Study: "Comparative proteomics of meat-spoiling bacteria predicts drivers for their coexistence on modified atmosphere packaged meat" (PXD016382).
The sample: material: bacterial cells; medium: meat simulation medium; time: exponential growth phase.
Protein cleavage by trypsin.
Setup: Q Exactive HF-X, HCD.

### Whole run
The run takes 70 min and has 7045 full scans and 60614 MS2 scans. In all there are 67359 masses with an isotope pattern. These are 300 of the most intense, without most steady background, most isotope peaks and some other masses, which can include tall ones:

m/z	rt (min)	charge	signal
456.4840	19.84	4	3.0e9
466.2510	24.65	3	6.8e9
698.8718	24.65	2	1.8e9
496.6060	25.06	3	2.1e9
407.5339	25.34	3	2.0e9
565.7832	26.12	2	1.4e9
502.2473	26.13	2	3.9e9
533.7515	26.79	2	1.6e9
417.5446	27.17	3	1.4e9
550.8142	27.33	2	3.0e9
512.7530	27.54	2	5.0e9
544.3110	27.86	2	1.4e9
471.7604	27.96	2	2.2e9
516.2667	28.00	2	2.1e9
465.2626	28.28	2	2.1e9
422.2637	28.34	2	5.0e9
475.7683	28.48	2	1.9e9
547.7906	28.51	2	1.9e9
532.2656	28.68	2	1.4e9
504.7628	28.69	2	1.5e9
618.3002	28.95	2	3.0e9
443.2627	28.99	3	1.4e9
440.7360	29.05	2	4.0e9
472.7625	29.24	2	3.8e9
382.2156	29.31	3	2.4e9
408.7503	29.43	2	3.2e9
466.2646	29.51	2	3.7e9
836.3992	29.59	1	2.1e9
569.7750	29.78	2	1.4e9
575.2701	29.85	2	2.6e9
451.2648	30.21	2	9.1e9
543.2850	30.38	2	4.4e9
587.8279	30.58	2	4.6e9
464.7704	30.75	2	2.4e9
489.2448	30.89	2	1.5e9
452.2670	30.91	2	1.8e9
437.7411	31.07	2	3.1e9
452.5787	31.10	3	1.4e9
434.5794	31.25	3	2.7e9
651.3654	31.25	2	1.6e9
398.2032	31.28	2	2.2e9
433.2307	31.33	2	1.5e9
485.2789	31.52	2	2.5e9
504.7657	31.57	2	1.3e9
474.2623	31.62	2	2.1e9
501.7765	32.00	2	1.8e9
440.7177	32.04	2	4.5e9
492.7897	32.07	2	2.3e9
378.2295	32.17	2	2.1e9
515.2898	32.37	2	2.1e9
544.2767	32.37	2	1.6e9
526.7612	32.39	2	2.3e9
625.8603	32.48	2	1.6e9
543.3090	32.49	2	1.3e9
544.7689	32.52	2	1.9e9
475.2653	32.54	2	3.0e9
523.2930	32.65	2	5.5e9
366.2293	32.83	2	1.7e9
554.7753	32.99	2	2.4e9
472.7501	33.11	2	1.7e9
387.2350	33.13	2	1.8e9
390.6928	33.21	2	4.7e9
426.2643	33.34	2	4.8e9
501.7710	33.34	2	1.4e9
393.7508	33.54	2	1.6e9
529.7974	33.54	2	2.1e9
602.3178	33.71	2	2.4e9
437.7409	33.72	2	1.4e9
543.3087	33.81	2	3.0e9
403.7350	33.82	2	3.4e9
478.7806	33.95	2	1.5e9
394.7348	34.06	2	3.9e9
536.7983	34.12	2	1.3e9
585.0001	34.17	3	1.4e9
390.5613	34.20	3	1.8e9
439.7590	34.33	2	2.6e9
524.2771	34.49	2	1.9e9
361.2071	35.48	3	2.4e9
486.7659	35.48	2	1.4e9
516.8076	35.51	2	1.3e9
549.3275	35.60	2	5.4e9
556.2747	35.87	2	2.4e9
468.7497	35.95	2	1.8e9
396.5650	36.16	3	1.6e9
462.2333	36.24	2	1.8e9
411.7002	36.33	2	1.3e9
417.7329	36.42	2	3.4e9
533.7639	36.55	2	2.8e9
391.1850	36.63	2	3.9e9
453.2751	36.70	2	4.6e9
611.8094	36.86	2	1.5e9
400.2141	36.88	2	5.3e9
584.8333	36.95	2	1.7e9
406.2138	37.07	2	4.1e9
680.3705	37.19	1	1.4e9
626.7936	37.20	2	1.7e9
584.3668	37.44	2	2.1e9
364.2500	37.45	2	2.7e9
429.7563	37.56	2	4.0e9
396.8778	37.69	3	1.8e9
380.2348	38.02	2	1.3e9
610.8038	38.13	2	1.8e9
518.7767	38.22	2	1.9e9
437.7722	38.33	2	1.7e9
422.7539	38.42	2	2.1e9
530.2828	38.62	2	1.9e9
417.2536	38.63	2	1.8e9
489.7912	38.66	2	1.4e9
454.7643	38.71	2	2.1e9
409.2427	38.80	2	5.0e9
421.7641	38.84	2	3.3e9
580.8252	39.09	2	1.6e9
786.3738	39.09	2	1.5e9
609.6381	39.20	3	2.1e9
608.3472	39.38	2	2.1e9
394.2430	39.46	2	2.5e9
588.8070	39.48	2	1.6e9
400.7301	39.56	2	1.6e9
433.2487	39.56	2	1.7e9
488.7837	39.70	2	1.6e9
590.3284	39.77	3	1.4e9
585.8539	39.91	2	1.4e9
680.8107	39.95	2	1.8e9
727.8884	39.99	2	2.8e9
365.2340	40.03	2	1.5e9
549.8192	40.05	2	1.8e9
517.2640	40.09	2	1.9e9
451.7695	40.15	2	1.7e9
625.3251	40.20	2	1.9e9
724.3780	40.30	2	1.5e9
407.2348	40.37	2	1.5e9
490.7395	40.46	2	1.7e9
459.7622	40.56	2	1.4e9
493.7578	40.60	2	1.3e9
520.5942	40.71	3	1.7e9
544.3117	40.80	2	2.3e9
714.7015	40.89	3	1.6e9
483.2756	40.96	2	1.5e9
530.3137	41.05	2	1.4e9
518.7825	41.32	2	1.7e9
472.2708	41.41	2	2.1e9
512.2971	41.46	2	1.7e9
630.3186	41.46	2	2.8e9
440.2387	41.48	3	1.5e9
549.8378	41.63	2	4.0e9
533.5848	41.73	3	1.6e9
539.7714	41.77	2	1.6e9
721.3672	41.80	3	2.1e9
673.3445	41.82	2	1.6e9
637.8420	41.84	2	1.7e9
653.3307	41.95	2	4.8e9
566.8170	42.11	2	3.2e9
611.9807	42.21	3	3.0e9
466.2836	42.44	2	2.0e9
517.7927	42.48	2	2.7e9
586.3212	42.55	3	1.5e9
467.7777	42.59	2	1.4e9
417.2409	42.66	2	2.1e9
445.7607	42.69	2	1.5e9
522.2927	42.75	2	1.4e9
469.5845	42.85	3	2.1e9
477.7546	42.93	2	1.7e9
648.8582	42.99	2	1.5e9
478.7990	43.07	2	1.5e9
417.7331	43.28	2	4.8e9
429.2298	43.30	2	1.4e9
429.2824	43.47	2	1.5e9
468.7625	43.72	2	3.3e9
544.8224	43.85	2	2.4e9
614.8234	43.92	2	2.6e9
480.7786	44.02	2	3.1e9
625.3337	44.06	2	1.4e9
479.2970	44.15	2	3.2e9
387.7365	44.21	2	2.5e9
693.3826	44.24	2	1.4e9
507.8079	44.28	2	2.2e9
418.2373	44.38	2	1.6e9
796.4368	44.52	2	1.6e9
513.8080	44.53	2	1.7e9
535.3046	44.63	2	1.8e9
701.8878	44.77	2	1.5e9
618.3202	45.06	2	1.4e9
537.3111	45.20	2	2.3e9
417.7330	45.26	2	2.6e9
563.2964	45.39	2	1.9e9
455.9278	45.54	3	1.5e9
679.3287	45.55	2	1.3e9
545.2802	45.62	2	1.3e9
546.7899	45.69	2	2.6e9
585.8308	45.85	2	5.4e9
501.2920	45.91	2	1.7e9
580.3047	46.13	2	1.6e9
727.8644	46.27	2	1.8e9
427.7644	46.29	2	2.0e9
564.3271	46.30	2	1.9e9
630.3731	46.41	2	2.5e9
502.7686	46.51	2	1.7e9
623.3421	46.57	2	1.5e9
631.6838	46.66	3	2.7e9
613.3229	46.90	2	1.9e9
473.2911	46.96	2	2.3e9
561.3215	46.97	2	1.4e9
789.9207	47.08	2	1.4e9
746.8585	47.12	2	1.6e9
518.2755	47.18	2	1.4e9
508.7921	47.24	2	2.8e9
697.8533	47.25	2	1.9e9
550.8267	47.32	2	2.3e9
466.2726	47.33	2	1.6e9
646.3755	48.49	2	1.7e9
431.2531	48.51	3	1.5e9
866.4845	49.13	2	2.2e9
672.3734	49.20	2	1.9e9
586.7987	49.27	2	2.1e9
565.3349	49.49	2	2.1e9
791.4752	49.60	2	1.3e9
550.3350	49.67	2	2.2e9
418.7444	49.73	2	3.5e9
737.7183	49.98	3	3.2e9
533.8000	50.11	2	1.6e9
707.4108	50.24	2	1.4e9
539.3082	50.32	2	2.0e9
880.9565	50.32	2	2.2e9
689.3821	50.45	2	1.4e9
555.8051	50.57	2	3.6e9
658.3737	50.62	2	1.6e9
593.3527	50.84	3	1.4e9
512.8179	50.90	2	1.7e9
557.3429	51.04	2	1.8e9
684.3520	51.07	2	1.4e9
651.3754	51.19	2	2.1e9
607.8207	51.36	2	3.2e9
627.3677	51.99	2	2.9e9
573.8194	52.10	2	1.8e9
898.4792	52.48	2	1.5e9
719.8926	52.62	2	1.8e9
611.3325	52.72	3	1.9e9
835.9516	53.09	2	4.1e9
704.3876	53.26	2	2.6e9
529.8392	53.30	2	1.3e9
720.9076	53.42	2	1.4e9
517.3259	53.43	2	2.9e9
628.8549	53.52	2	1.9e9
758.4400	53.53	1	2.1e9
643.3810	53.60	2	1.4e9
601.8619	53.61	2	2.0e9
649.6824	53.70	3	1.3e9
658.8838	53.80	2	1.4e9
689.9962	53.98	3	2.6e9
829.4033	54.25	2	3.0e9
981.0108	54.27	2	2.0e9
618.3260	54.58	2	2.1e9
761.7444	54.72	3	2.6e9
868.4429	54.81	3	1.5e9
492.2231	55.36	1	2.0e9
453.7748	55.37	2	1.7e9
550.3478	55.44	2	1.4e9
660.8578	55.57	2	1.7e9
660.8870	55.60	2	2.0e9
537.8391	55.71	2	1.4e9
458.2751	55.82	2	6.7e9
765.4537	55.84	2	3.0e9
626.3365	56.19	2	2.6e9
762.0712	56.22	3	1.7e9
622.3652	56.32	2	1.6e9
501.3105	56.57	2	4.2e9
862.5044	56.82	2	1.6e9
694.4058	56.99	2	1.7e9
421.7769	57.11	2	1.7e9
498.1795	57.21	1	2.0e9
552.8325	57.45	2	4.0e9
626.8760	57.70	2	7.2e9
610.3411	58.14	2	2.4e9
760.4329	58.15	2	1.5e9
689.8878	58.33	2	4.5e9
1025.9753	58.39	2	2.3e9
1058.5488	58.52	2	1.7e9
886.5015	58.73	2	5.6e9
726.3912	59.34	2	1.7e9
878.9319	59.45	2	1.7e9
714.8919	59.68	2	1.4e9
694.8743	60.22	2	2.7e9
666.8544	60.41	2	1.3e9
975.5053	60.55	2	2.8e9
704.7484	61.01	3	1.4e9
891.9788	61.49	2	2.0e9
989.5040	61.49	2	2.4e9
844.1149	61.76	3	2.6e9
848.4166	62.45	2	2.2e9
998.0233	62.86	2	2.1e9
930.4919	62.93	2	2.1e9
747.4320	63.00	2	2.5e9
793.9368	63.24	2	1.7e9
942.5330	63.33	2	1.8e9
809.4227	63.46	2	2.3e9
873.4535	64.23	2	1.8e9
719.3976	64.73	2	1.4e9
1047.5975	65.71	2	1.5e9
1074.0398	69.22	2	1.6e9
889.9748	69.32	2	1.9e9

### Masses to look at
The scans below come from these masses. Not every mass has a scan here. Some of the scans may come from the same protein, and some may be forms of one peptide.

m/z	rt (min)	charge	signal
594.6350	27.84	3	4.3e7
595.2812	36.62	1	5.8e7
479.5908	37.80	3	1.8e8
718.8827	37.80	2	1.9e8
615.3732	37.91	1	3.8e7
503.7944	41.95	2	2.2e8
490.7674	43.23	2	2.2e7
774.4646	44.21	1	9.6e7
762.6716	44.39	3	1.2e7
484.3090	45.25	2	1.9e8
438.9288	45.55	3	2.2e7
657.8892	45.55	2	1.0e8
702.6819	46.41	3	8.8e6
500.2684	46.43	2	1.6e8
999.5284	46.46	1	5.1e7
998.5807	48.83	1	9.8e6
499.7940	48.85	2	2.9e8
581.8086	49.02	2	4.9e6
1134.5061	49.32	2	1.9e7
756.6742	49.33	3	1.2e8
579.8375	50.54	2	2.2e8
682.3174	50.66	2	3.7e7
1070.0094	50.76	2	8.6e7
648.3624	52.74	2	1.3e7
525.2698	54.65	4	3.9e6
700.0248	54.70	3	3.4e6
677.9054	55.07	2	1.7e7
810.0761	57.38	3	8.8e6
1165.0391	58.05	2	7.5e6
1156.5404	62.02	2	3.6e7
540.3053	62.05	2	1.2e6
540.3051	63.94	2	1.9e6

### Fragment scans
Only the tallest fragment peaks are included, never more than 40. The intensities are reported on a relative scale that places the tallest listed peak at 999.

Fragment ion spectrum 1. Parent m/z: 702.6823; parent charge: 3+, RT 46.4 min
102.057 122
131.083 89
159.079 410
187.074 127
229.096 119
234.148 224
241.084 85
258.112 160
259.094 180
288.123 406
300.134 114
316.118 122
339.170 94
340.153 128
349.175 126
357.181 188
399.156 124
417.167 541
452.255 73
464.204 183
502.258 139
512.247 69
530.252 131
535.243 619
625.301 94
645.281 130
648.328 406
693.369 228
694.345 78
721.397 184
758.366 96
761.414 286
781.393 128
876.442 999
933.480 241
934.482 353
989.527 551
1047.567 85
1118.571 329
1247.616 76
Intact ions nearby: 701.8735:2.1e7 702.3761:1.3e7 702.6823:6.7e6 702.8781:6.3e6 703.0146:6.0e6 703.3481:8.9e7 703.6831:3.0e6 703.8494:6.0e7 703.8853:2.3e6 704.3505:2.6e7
Marked peaks: 102.057 (Imm-E) | 229.096 (b_2) | 300.134 (b_3) | 625.301 (y_5) | 781.393 (y_7) | 876.442 (y_8-H2O)
Rank 1: NNAIFQHEGSNLGVTDSFR (confidence 60%)

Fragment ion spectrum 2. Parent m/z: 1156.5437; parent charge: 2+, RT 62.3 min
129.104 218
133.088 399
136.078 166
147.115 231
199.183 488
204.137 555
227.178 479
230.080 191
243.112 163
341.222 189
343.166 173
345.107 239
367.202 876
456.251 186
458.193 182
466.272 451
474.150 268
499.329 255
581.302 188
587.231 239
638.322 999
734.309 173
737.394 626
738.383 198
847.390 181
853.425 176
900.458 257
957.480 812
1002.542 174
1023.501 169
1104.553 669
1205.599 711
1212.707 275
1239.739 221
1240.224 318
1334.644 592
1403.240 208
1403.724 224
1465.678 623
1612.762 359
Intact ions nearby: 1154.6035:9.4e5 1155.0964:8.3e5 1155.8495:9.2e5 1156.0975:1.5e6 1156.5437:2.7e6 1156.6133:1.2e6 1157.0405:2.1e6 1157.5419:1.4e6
Marked peaks: 129.104 (y_1-H2O) | 136.078 (Imm-Y) | 147.115 (y_1) | 199.183 (a_2) | 204.137 (y_2) | 227.178 (b_2) | 230.080 (int. ND) | 341.222 (b_3) | 343.166 (int. LND) | 345.107 (int. NDD) | 367.202 (y_3) | 456.251 (b_4) | 458.193 (int. LNDD) | 466.272 (y_4) | 474.150 (int. NDDE) | 581.302 (y_5) | 638.322 (y_6) | 737.394 (y_7) | 847.390 (b_7) | 900.458 (y_8) | 957.480 (y_9) | 1104.553 (y_10) | 1205.599 (y_11) | 1334.644 (y_12) | 1465.678 (y_13) | 1612.762 (y_14)
Rank 1: ILNDDEFMETFGYVGDVYGK (confidence 99%)

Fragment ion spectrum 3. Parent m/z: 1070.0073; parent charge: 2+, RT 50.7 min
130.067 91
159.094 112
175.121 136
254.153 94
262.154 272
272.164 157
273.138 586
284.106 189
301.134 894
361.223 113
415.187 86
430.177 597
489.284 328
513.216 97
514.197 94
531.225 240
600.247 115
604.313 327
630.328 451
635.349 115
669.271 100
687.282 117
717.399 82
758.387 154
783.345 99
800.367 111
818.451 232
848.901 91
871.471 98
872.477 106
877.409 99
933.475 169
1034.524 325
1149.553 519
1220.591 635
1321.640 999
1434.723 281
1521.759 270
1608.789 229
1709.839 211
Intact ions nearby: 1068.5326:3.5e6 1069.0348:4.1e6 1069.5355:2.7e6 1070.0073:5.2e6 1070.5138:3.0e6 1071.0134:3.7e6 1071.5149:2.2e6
Marked peaks: 159.094 (Imm-W) | 175.121 (y_1) | 262.154 (y_2) | 273.138 (a_2) | 284.106 (b_2-NH3) | 301.134 (b_2) | 361.223 (y_3) | 430.177 (b_3) | 489.284 (y_4) | 513.216 (b_4-H2O) | 514.197 (b_4-NH3) | 531.225 (b_4) | 600.247 (b_5-H2O) | 604.313 (y_5) | 687.282 (b_6-H2O) | 717.399 (y_6) | 800.367 (b_7-H2O) | 818.451 (y_7) | 933.475 (y_8) | 1034.524 (y_9) | 1149.553 (y_10) | 1220.591 (y_11) | 1321.640 (y_12) | 1434.723 (y_13) | 1521.759 (y_14) | 1608.789 (y_15) | 1709.839 (y_16)
Rank 1: NWETSSLTADTDTIDQVSR (confidence 99%)

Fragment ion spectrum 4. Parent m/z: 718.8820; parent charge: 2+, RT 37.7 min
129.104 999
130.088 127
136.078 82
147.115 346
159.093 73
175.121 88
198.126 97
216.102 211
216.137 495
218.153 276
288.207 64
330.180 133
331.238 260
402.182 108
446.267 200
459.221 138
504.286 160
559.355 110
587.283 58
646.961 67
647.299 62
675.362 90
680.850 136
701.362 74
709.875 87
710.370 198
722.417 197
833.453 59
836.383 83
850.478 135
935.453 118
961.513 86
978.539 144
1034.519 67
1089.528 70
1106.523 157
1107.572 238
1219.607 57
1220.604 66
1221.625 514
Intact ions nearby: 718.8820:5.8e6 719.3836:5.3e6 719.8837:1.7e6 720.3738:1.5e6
Marked peaks: 129.104 (y_1-H2O) | 130.088 (y_1-NH3) | 136.078 (Imm-Y) | 147.115 (y_1) | 198.126 (b_2-H2O) | 216.137 (b_2) | 218.153 (y_2) | 330.180 (b_3) | 331.238 (y_3) | 446.267 (y_4) | 459.221 (b_4) | 559.355 (y_5) | 587.283 (b_5) | 675.362 (y_11^2+) | 709.875 (precursor-H2O^2+) | 710.370 (precursor-NH3^2+) | 722.417 (y_6) | 833.453 (y_7-NH3) | 850.478 (y_7) | 961.513 (y_8-NH3) | 978.539 (y_8) | 1106.523 (b_9) | 1107.572 (y_9) | 1219.607 (b_10) | 1220.604 (b_10 isotope) | 1221.625 (y_10)
Rank 1: SKNEQQYLDLAK (confidence 99%)

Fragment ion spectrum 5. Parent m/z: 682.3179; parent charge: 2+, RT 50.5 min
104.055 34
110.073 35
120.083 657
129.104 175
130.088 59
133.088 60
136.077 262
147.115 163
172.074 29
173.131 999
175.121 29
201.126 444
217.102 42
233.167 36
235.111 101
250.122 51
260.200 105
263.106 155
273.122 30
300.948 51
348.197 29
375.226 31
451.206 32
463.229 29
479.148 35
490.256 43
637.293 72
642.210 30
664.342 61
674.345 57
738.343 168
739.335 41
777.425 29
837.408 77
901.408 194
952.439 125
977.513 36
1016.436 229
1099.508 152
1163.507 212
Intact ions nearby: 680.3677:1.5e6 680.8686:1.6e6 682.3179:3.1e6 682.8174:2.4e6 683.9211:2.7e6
Marked peaks: 104.055 (Imm-M) | 120.083 (Imm-F) | 129.104 (y_1-H2O) | 130.088 (y_1-NH3) | 136.077 (Imm-Y) | 147.115 (y_1) | 173.131 (a_2) | 201.126 (b_2) | 235.111 (int. FD-CO) | 260.200 (y_2) | 263.106 (int. FD) | 348.197 (b_3) | 375.226 (y_3) | 451.206 (y_7^2+) | 463.229 (b_4) | 479.148 (int. TM(ox)DD) | 490.256 (y_4) | 637.293 (y_5) | 674.345 (y_6-CH4SO) | 738.343 (y_6) | 837.408 (y_7-CH4SO) | 901.408 (y_7) | 952.439 (y_8-CH4SO) | 1016.436 (y_8) | 1099.508 (y_9-CH4SO) | 1163.507 (y_9)
Rank 1: SLFDYTM(ox)DDIK (confidence 99%)

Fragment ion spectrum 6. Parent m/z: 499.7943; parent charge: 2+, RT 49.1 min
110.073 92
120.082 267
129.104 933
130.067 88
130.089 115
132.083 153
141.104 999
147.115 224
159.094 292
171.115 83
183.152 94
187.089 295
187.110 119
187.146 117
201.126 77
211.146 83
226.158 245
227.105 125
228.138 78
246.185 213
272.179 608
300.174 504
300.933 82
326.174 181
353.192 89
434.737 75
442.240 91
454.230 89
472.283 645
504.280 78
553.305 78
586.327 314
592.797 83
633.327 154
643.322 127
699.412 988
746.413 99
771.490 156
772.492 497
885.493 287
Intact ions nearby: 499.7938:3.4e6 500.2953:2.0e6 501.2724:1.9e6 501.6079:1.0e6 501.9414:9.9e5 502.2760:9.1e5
Marked peaks: 129.104 (y_1-H2O) | 130.089 (y_1-NH3) | 147.115 (y_1) | 159.094 (Imm-W) | 227.105 (int. PE) | 228.138 (int. LN) | 246.185 (y_2) | 272.179 (a_2) | 300.174 (b_2) | 326.174 (int. PEV) | 434.737 (y_7-NH3^2+) | 472.283 (y_4) | 586.327 (y_5) | 699.412 (y_6) | 885.493 (y_7)
Rank 1: LWLNPEVK (confidence 99%)

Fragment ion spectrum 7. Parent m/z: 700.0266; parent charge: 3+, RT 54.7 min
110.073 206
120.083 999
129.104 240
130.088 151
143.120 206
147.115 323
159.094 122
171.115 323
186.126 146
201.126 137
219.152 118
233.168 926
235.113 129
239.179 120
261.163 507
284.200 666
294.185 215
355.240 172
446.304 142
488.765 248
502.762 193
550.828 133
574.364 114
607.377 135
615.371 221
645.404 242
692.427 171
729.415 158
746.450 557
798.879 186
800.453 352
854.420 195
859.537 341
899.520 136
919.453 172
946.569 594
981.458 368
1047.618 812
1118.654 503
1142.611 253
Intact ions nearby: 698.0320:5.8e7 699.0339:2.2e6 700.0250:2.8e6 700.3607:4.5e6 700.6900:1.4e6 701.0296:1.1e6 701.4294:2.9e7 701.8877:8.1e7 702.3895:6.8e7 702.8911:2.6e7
Marked peaks: 110.073 (Imm-H) | 120.083 (Imm-F) | 129.104 (y_1-H2O) | 130.088 (y_1-NH3) | 147.115 (y_1) | 159.094 (Imm-W) | 233.168 (a_2) | 261.163 (b_2) | 294.185 (y_2) | 355.240 (int. LLQ) | 502.762 (b_8^2+) | 798.879 (y_12^2+) | 919.453 (y_14^2+) | 981.458 (y_7)
Rank 1: FLLQHNNHIWDEWAFK (confidence 90%)

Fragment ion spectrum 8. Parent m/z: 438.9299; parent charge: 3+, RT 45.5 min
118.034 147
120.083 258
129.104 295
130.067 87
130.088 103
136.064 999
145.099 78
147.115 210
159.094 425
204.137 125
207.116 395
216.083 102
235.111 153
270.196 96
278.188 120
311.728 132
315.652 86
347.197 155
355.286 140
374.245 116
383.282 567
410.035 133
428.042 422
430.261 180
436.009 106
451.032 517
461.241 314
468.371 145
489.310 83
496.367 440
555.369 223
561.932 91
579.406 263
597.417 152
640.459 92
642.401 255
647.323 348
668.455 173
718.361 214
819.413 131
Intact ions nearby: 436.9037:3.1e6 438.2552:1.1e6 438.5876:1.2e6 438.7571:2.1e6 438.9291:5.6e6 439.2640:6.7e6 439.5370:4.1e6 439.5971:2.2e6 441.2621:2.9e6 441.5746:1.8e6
Marked peaks: 129.104 (y_1-H2O) | 130.088 (y_1-NH3) | 147.115 (y_1) | 159.094 (Imm-W) | 270.196 (b_2) | 315.652 (y_5-NH3^2+) | 347.197 (y_3) | 355.286 (a_3) | 383.282 (b_3) | 461.241 (y_4) | 468.371 (a_4) | 496.367 (b_4) | 579.406 (b_5-H2O) | 597.417 (b_5) | 640.459 (a_6) | 647.323 (y_5) | 668.455 (b_6) | 718.361 (y_6) | 819.413 (y_7)
Rank 1: RLILTAWNAEK (confidence 99%)

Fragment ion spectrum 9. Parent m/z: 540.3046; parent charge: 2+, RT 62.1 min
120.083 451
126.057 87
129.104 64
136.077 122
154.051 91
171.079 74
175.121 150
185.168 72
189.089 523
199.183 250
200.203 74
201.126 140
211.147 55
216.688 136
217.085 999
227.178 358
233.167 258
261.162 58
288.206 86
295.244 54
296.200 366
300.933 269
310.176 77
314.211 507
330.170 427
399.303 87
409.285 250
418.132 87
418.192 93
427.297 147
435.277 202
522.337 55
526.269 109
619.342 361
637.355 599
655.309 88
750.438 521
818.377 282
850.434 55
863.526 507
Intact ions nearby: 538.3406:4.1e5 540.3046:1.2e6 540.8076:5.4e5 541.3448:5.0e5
Marked peaks: 120.083 (Imm-F) | 175.121 (y_1) | 189.089 (a_2) | 199.183 (int. LL-CO) | 217.085 (b_2) | 227.178 (int. LL) | 233.167 (int. FL-CO) | 261.162 (int. FL) | 288.206 (y_2) | 330.170 (b_3) | 435.277 (y_3) | 619.342 (y_4-H2O) | 637.355 (y_4) | 750.438 (y_5) | 863.526 (y_6)
Rank 1: SELLW(ox)FLR (confidence 90%)

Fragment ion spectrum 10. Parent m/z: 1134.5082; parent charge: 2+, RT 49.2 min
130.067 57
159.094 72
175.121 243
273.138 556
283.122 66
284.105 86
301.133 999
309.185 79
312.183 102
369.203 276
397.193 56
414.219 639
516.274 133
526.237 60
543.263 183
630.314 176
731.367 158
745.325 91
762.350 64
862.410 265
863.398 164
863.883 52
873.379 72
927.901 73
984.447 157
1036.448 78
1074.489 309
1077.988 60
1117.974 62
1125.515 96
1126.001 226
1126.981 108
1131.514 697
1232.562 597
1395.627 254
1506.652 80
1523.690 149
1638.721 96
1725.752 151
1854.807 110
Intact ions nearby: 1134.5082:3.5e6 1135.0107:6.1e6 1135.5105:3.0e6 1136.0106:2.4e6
Marked peaks: 159.094 (Imm-W) | 175.121 (y_1) | 273.138 (a_2) | 283.122 (b_2-H2O) | 284.105 (b_2-NH3) | 301.133 (b_2) | 312.183 (y_2) | 369.203 (y_3) | 397.193 (b_3-NH3) | 414.219 (b_3) | 516.274 (y_4) | 526.237 (b_4-NH3) | 543.263 (b_4) | 630.314 (y_5) | 731.367 (y_6) | 745.325 (b_6) | 762.350 (y_13^2+) | 862.410 (y_7) | 873.379 (b_7) | 927.901 (y_16^2+) | 984.447 (y_17^2+) | 1036.448 (b_8) | 1074.489 (y_9) | 1126.001 (precursor-NH3^2+) | 1131.514 (y_10) | 1232.562 (y_11) | 1395.627 (y_12) | 1506.652 (y_13-NH3) | 1523.690 (y_13) | 1638.721 (y_14) | 1725.752 (y_15) | 1854.807 (y_16)
Rank 1: NWIESDQYTGPDMTNFGHR (confidence 99%)

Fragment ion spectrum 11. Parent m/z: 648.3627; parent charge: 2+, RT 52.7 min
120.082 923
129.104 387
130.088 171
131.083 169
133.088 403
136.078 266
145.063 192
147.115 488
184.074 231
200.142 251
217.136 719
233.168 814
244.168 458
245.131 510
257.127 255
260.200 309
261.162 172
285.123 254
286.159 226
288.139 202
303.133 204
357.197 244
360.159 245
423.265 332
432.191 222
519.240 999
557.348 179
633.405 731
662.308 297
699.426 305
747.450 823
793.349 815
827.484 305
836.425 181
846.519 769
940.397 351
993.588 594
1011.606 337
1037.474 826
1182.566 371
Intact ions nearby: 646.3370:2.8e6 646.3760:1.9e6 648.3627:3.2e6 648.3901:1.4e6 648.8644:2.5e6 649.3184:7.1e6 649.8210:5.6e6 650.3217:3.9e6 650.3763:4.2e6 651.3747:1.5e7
Marked peaks: 120.082 (Imm-F) | 129.104 (y_1-H2O) | 130.088 (y_1-NH3) | 136.078 (Imm-Y) | 145.063 (b_2) | 147.115 (y_1) | 184.074 (b_3-H2O) | 260.200 (y_2) | 285.123 (b_4-H2O) | 303.133 (b_4) | 423.265 (y_3) | 432.191 (b_5-H2O) | 633.405 (y_5) | 747.450 (y_6) | 846.519 (y_7) | 993.588 (y_8)
Rank 1: GSGTFVNPLYLK (confidence 99%)

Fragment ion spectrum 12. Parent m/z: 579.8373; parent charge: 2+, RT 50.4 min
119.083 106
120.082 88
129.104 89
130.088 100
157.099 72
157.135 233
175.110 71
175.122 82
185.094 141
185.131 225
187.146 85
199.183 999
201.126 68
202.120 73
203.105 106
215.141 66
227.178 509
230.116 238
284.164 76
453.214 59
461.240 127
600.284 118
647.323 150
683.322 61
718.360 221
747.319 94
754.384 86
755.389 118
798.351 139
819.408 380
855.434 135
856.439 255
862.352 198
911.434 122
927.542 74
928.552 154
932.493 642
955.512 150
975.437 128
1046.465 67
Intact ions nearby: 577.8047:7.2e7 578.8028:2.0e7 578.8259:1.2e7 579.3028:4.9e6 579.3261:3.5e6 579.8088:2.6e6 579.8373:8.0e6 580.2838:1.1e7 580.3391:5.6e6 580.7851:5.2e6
Against scan 8, the neutral mass is about 156.11 Da lighter. Shared peaks include scan 8's y_4, y_5, y_6 and y_7. Shifted by that mass: that scan's b_3 to 227.178 (b_2 here).
Marked peaks: 129.104 (y_1-H2O) | 130.088 (y_1-NH3) | 187.146 (int. LT-CO) | 199.183 (a_2) | 215.141 (int. LT) | 227.178 (b_2) | 461.240 (y_4) | 647.323 (y_5) | 718.360 (y_6) | 819.408 (y_7) | 932.493 (y_8)
Rank 1: LILTAWNAEK (confidence 99%)
Likely also present: LALDM(ox)FYDR (2+), giving 175.122 (y_1) | 185.131 (b_2) | 453.214 (y_3) | 600.284 (y_4) | 747.319 (y_5) | 862.352 (y_6) | 975.437 (y_7)

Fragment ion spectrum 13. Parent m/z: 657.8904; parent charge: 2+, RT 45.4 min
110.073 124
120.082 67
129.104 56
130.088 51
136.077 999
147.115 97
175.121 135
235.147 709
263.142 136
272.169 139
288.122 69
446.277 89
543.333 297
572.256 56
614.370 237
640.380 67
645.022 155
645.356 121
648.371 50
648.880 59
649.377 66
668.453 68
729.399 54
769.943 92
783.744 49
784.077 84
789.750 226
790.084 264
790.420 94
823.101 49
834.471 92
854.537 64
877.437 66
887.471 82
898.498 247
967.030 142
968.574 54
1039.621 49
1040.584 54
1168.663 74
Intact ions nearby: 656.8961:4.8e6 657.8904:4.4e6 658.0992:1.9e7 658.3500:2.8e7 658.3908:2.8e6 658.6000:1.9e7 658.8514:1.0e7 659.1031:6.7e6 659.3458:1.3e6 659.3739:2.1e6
Marked peaks: 129.104 (y_1-H2O) | 130.088 (y_1-NH3) | 147.115 (y_1) | 648.880 (precursor-H2O^2+) | 649.377 (precursor-NH3^2+) | 668.453 (b_6) | 854.537 (b_7) | 968.574 (b_8) | 1039.621 (b_9) | 1168.663 (b_10)
Rank 1: RLILTAWNAEK (confidence 90%)
Likely also present: YVADTFHQEVRPISVGTDAPASIR (4+), giving 175.121 (y_1) | 263.142 (b_2) | 446.277 (y_4) | 543.333 (y_5) | 614.370 (y_6) | 729.399 (y_7) | 887.471 (y_9)

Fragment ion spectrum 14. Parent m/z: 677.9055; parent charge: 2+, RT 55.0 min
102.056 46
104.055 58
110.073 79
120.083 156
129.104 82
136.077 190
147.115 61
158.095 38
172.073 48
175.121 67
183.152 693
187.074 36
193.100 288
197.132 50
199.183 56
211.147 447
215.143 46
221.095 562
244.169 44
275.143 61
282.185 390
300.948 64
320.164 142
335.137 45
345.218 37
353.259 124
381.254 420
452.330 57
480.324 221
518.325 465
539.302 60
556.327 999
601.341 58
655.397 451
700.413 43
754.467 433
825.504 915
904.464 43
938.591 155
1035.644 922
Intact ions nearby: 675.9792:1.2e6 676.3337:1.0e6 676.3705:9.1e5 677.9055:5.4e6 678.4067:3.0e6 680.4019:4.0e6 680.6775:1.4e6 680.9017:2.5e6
Marked peaks: 136.077 (Imm-Y) | 158.095 (y_1-NH3) | 175.121 (y_1) | 183.152 (int. PI-CO) | 193.100 (a_2) | 197.132 (int. VP) | 211.147 (int. PI) | 221.095 (b_2) | 282.185 (int. PIA) | 320.164 (b_3) | 381.254 (int. VPIA) | 480.324 (int. PIAVV) | 518.325 (y_10^2+) | 539.302 (y_5-NH3) | 556.327 (y_5) | 601.341 (b_6) | 655.397 (y_6) | 700.413 (b_7) | 754.467 (y_7) | 825.504 (y_8) | 938.591 (y_9) | 1035.644 (y_10)
Rank 1: GYVPIAVVPGLNR (confidence 99%)

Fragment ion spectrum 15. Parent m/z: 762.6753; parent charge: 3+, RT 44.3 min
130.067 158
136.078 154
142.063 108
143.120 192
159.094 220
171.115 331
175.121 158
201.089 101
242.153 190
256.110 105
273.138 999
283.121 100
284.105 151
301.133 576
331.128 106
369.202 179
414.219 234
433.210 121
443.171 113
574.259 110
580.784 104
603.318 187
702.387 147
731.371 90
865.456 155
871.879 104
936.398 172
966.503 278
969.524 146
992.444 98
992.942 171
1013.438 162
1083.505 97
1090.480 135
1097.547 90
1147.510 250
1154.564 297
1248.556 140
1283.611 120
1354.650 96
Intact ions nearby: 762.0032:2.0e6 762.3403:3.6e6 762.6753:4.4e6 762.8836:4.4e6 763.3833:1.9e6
Marked peaks: 136.078 (Imm-Y) | 159.094 (Imm-W) | 175.121 (y_1) | 273.138 (a_2) | 283.121 (b_2-H2O) | 284.105 (b_2-NH3) | 301.133 (b_2) | 331.128 (int. SDQ) | 369.202 (y_3) | 414.219 (b_3) | 574.259 (y_10^2+) | 731.371 (y_6) | 992.444 (y_17^2+) | 992.942 (y_17^2+ isotope) | 1083.505 (y_10-CH4SO) | 1090.480 (y_9) | 1147.510 (y_10) | 1248.556 (y_11)
Rank 1: NWIESDQYTGPDM(ox)TNFGHR selected as M+2 (confidence 80%); else NWIESDQ(deam)YTGPDM(ox)TNFGHR selected as M+1 (confidence 10%)
The extra dalton could be deamidation or an isotope peak.

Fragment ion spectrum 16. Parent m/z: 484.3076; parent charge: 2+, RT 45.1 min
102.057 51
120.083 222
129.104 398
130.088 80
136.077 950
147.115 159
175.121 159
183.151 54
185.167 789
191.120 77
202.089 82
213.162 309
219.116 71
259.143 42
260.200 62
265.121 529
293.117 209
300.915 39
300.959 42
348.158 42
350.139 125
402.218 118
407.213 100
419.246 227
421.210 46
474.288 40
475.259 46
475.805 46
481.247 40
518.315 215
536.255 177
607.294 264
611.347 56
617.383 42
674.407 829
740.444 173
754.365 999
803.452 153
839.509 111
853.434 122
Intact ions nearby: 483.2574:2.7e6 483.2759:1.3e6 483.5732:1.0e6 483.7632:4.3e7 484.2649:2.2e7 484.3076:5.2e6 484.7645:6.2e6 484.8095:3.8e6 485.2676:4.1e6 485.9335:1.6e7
Marked peaks: 120.083 (Imm-F) | 130.088 (y_1-NH3) | 136.077 (Imm-Y) | 147.115 (y_1) | 260.200 (y_2) | 481.247 (int. YFGL) | 740.444 (y_6) | 839.509 (y_7)
Rank 1: KVYFGLIK (confidence 99%)

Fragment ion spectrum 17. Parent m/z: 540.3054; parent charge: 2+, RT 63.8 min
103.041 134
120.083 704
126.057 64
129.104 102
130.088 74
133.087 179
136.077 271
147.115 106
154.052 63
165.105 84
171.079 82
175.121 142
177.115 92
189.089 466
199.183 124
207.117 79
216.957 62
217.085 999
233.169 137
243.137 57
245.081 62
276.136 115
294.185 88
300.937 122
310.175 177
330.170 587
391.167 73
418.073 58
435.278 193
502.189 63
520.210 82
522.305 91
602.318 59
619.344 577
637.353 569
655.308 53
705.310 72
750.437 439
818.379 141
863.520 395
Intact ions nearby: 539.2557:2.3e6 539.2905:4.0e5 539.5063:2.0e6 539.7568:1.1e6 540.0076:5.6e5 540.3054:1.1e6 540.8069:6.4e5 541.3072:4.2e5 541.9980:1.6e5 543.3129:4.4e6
Same precursor as scan 9, but 2 min later. Shared peaks include scan 9's b_2, b_3, y_1, y_3, y_4, y_5 and y_6.
Marked peaks: 120.083 (Imm-F) | 175.121 (y_1) | 189.089 (a_2) | 217.085 (b_2) | 243.137 (int. EL) | 330.170 (b_3) | 435.278 (y_3) | 619.344 (y_4-H2O) | 637.353 (y_4) | 750.437 (y_5) | 863.520 (y_6)
Rank 1: SELLW(ox)FLR (confidence 90%)

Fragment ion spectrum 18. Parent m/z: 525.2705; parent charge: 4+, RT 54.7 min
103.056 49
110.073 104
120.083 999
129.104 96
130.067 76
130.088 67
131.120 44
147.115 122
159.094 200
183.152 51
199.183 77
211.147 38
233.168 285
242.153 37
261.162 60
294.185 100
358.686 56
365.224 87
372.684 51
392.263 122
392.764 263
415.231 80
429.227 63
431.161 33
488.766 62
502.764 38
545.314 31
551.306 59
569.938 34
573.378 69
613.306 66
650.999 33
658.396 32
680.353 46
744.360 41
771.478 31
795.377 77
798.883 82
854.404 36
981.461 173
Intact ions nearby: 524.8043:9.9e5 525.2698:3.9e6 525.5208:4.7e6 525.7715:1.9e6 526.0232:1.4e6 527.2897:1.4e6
Same neutral mass as scan 7, in a different charge state and at about the same time. Shared peaks include that scan's b_2, b_8^2+, y_1, y_2, y_7 and y_12^2+.
Marked peaks: 110.073 (Imm-H) | 120.083 (Imm-F) | 129.104 (y_1-H2O) | 130.088 (y_1-NH3) | 147.115 (y_1) | 159.094 (Imm-W) | 233.168 (a_2) | 242.153 (int. LQ) | 261.162 (b_2) | 294.185 (y_2) | 365.224 (y_3) | 431.161 (int. WDE) | 502.764 (b_8^2+) | 551.306 (y_4) | 613.306 (y_14^3+) | 650.999 (y_15^3+) | 680.353 (y_5) | 795.377 (y_6) | 798.883 (y_12^2+) | 854.404 (y_13-NH3^2+) | 981.461 (y_7)
Rank 1: FLLQHNNHIWDEWAFK (confidence 99%)

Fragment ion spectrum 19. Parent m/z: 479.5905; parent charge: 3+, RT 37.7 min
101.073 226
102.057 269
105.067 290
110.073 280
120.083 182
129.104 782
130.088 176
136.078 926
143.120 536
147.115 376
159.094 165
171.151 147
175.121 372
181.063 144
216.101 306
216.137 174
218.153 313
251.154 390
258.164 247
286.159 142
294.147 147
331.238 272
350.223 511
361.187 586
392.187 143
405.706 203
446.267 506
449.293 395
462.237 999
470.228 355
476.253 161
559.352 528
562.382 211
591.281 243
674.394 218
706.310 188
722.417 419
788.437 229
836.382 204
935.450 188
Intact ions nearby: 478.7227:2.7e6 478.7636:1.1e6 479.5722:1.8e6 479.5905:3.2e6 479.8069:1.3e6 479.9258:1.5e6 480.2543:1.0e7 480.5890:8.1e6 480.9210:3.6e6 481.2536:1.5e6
The same neutral mass as scan 4, in a different charge state and at about the same time. The peaks in common include that scan's b_2, y_1, y_2, y_3, y_4, y_5 and y_6.
Marked peaks: 101.073 (Imm-Q) | 102.057 (Imm-E) | 129.104 (y_1-H2O) | 130.088 (y_1-NH3) | 136.078 (Imm-Y) | 147.115 (y_1) | 216.137 (b_2) | 218.153 (y_2) | 294.147 (b_5^2+) | 331.238 (y_3) | 392.187 (int. YLD) | 446.267 (y_4) | 559.352 (y_5) | 722.417 (y_6)
Rank 1: SKNEQQYLDLAK (confidence 99%)
Likely also present: IHVVLGNDETGER (3+), giving 175.121 (y_1) | 251.154 (b_2) | 350.223 (b_3) | 361.187 (y_3) | 449.293 (b_4) | 462.237 (y_4) | 562.382 (b_5) | 591.281 (y_5) | 706.310 (y_6)

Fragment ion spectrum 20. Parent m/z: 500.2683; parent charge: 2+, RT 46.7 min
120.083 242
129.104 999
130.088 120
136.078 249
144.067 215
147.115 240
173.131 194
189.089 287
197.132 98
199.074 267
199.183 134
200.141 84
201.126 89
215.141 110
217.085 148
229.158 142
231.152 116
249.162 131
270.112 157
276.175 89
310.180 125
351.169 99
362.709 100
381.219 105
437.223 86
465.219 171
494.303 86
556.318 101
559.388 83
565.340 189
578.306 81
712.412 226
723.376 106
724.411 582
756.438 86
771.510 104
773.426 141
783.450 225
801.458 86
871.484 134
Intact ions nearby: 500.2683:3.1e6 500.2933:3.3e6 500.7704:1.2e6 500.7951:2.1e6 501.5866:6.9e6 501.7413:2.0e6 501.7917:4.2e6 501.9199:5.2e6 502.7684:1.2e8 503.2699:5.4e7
Marked peaks: 120.083 (Imm-F) | 129.104 (y_1-H2O) | 130.088 (y_1-NH3) | 136.078 (Imm-Y) | 147.115 (y_1) | 189.089 (a_2) | 199.074 (b_2-H2O) | 217.085 (b_2) | 270.112 (b_3-H2O) | 310.180 (y_2) | 381.219 (y_3) | 494.303 (y_4) | 565.340 (y_5) | 712.412 (y_6) | 783.450 (y_7)
Rank 1: DTAFALAYK (confidence 99%)

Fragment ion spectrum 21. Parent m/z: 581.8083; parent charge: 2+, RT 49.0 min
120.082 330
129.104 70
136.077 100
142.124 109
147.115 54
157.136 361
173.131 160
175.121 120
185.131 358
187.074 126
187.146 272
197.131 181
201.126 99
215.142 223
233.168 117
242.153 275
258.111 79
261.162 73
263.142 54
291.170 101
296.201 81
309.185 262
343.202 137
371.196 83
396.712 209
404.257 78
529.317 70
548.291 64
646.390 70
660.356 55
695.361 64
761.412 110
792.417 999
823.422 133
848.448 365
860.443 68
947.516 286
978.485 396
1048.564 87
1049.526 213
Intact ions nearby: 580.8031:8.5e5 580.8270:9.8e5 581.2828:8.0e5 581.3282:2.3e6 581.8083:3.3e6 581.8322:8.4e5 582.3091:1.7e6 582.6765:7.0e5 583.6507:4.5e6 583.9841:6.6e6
Marked peaks: 120.082 (Imm-F) | 157.136 (a_2) | 175.121 (y_1) | 185.131 (b_2) | 187.074 (int. GE) | 242.153 (b_3) | 258.111 (int. AGE) | 343.202 (a_4) | 371.196 (b_4) | 396.712 (y_6^2+) | 548.291 (y_4) | 695.361 (y_5) | 792.417 (y_6) | 978.485 (y_8) | 1049.526 (y_9)
Rank 1: LAGEPFMIER (confidence 99%)
Likely also present: LTVSDLELSGK (2+), giving 147.115 (y_1) | 215.142 (b_2) | 291.170 (y_3) | 404.257 (y_4) | 761.412 (y_7) | 848.448 (y_8) | 947.516 (y_9) | 1048.564 (y_10)

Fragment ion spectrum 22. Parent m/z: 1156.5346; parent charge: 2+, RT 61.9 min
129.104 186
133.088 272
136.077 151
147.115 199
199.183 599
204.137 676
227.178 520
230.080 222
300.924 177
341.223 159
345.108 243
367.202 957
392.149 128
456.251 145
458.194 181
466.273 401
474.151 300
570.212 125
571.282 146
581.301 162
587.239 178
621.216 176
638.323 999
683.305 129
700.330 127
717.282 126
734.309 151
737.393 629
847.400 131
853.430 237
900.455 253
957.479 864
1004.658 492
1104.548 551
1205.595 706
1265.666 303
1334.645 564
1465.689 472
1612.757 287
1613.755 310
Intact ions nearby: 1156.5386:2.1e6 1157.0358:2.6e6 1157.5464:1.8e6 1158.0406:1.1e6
The same precursor as scan 2 and at about the same time. Shared peaks include that scan's y_7, y_8, y_9, y_10, y_11, y_12, y_13 and y_14.
Marked peaks: 129.104 (y_1-H2O) | 136.077 (Imm-Y) | 147.115 (y_1) | 199.183 (a_2) | 204.137 (y_2) | 227.178 (b_2) | 230.080 (int. ND) | 341.223 (b_3) | 345.108 (int. NDD) | 367.202 (y_3) | 392.149 (int. DEF) | 456.251 (b_4) | 458.194 (int. LNDD) | 466.273 (y_4) | 474.151 (int. NDDE) | 571.282 (b_5) | 581.301 (y_5) | 638.323 (y_6) | 700.330 (b_6) | 737.393 (y_7) | 847.400 (b_7) | 900.455 (y_8) | 957.479 (y_9) | 1104.548 (y_10) | 1205.595 (y_11) | 1334.645 (y_12) | 1465.689 (y_13) | 1612.757 (y_14) | 1613.755 (y_14 isotope)
Rank 1: ILNDDEFMETFGYVGDVYGK (confidence 90%)

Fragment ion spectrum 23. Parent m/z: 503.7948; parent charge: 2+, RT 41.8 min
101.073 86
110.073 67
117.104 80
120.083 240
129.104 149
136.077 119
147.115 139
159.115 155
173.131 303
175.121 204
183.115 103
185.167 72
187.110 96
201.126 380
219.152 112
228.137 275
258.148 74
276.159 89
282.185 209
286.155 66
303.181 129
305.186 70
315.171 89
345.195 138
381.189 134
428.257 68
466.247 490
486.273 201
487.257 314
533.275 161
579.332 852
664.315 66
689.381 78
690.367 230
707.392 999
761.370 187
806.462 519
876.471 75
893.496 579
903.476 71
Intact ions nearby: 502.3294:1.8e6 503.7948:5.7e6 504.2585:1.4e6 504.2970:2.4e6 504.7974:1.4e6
Marked peaks: 101.073 (Imm-Q) | 136.077 (Imm-Y) | 159.115 (int. SV-CO) | 173.131 (a_2) | 175.121 (y_1) | 183.115 (b_2-H2O) | 187.110 (int. SV) | 201.126 (b_2) | 228.137 (int. VQ) | 282.185 (b_3-H2O) | 286.155 (y_2-NH3) | 303.181 (y_2) | 315.171 (int. SVQ) | 428.257 (b_4) | 466.247 (y_3) | 579.332 (y_4) | 690.367 (y_5-NH3) | 707.392 (y_5) | 806.462 (y_6) | 876.471 (y_7-NH3) | 893.496 (y_7)
Rank 1: ISVQLYQR (confidence 50%); else LSVQLYQR (confidence 50%)
The sequence fits with Ile and with Leu.

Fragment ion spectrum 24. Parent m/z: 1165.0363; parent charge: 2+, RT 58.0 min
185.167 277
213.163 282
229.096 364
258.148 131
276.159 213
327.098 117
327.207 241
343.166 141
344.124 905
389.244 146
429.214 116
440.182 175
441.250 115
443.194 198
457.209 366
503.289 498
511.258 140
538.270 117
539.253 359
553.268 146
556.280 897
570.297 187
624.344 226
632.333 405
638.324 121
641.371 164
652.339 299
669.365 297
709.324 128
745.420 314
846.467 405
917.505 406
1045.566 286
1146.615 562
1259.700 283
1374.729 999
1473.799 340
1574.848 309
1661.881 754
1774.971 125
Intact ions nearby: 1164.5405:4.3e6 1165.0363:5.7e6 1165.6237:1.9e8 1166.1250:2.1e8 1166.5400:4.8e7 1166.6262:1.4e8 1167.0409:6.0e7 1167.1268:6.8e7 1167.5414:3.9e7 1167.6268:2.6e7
Marked peaks: 553.268 (b_5-H2O) | 638.324 (y_6)
Rank 1: ILNDDEFM(ox)ETFGYVGDVYGK selected as M+1 (confidence 55%)

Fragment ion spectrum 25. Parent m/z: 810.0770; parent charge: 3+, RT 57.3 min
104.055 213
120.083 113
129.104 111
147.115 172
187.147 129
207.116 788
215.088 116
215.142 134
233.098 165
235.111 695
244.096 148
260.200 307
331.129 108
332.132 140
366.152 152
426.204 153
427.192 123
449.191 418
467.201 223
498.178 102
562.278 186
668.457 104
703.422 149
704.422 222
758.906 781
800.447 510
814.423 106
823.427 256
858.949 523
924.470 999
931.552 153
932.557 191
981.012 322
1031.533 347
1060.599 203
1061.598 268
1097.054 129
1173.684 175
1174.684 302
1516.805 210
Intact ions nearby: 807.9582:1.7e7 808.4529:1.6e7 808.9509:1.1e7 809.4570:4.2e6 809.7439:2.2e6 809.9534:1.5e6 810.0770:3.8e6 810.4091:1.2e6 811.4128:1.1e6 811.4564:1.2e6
Marked peaks: 104.055 (Imm-M) | 120.083 (Imm-F) | 129.104 (y_1-H2O) | 147.115 (y_1) | 187.147 (int. TI-CO) | 207.116 (a_2) | 215.088 (int. MT-H2O) | 215.142 (int. TI) | 233.098 (int. MT) | 235.111 (b_2) | 260.200 (y_2) | 332.132 (int. MAE) | 366.152 (b_3) | 449.191 (b_4-H2O) | 467.201 (b_4) | 562.278 (b_5-H2O) | 758.906 (y_13^2+) | 814.423 (y_14-H2O^2+) | 823.427 (y_14^2+) | 858.949 (y_15^2+) | 924.470 (y_16^2+) | 981.012 (y_17^2+) | 1031.533 (y_18^2+) | 1097.054 (y_19^2+) | 1516.805 (y_13)
Rank 1: SFMTIMAEPSTSEDRELLELK selected as M+1 (confidence 90%)

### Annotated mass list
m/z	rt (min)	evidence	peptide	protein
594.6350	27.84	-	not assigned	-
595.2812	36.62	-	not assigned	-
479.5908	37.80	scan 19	SKNEQQYLDLAK	thyA
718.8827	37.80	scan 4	SKNEQQYLDLAK	thyA
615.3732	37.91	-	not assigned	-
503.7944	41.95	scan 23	ISVQLYQR (I or L uncertain)	thyA
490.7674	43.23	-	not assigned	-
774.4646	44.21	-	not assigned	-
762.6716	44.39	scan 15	NWIESDQYTGPDM(ox)TNFGHR selected as M+2 (uncertain)	thyA
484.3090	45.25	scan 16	KVYFGLIK	thyA
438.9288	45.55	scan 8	RLILTAWNAEK	thyA
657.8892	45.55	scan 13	RLILTAWNAEK	thyA
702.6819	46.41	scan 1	NNAIFQHEGSNLGVTDSFR (uncertain)	Transcriptional regulator, GntR family (A0ABP2BCY8), if the peptide is right
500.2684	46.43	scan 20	DTAFALAYK	thyA
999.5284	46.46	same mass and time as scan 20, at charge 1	DTAFALAYK	thyA
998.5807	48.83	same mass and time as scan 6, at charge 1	LWLNPEVK	thyA
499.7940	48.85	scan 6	LWLNPEVK	thyA
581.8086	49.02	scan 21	LAGEPFMIER	Transcriptional regulator, GntR family (A0ABP2BCY8)
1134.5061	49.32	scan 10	NWIESDQYTGPDMTNFGHR	thyA
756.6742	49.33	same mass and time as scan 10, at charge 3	NWIESDQYTGPDMTNFGHR	thyA
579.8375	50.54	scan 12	LILTAWNAEK	thyA
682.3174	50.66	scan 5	SLFDYTM(ox)DDIK	thyA
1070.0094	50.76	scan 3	NWETSSLTADTDTIDQVSR	thyA
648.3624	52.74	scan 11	GSGTFVNPLYLK	Transcriptional regulator, GntR family (A0ABP2BCY8)
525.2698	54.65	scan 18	FLLQHNNHIWDEWAFK	thyA
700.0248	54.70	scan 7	FLLQHNNHIWDEWAFK	thyA
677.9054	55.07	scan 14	GYVPIAVVPGLNR	Transcriptional regulator, GntR family (A0ABP2BCY8)
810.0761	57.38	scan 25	SFMTIMAEPSTSEDRELLELK selected as M+1	Transcriptional regulator, GntR family (A0ABP2BCY8)
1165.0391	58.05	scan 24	ILNDDEFM(ox)ETFGYVGDVYGK selected as M+1 (uncertain)	thyA, if the peptide is right
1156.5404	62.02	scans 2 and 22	ILNDDEFMETFGYVGDVYGK	thyA
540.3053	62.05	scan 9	SELLW(ox)FLR	thyA
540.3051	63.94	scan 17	SELLW(ox)FLR	thyA

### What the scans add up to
- Scans 2, 3, 4, 5, 6, 7, 8, 9, 10, 12, 13, 15, 16, 17, 18, 19, 20, 22 and 23: 13 peptides of Thymidylate synthase (thyA, A0ABP2BAF6). These scans cover residues 13-24, 64-79, 86-120, 124-132, 142-161, 165-183, 196-206, 228-235 and 299-317 of its 333 residues. Scan 24 may belong here too.
- Scans 11, 14, 21 and 25: 4 peptides of Transcriptional regulator, GntR family (C122C_1577, A0ABP2BCY8). These scans cover residues 63-74, 136-158 and 180-200 of its 243 residues. Scan 1 may belong here too.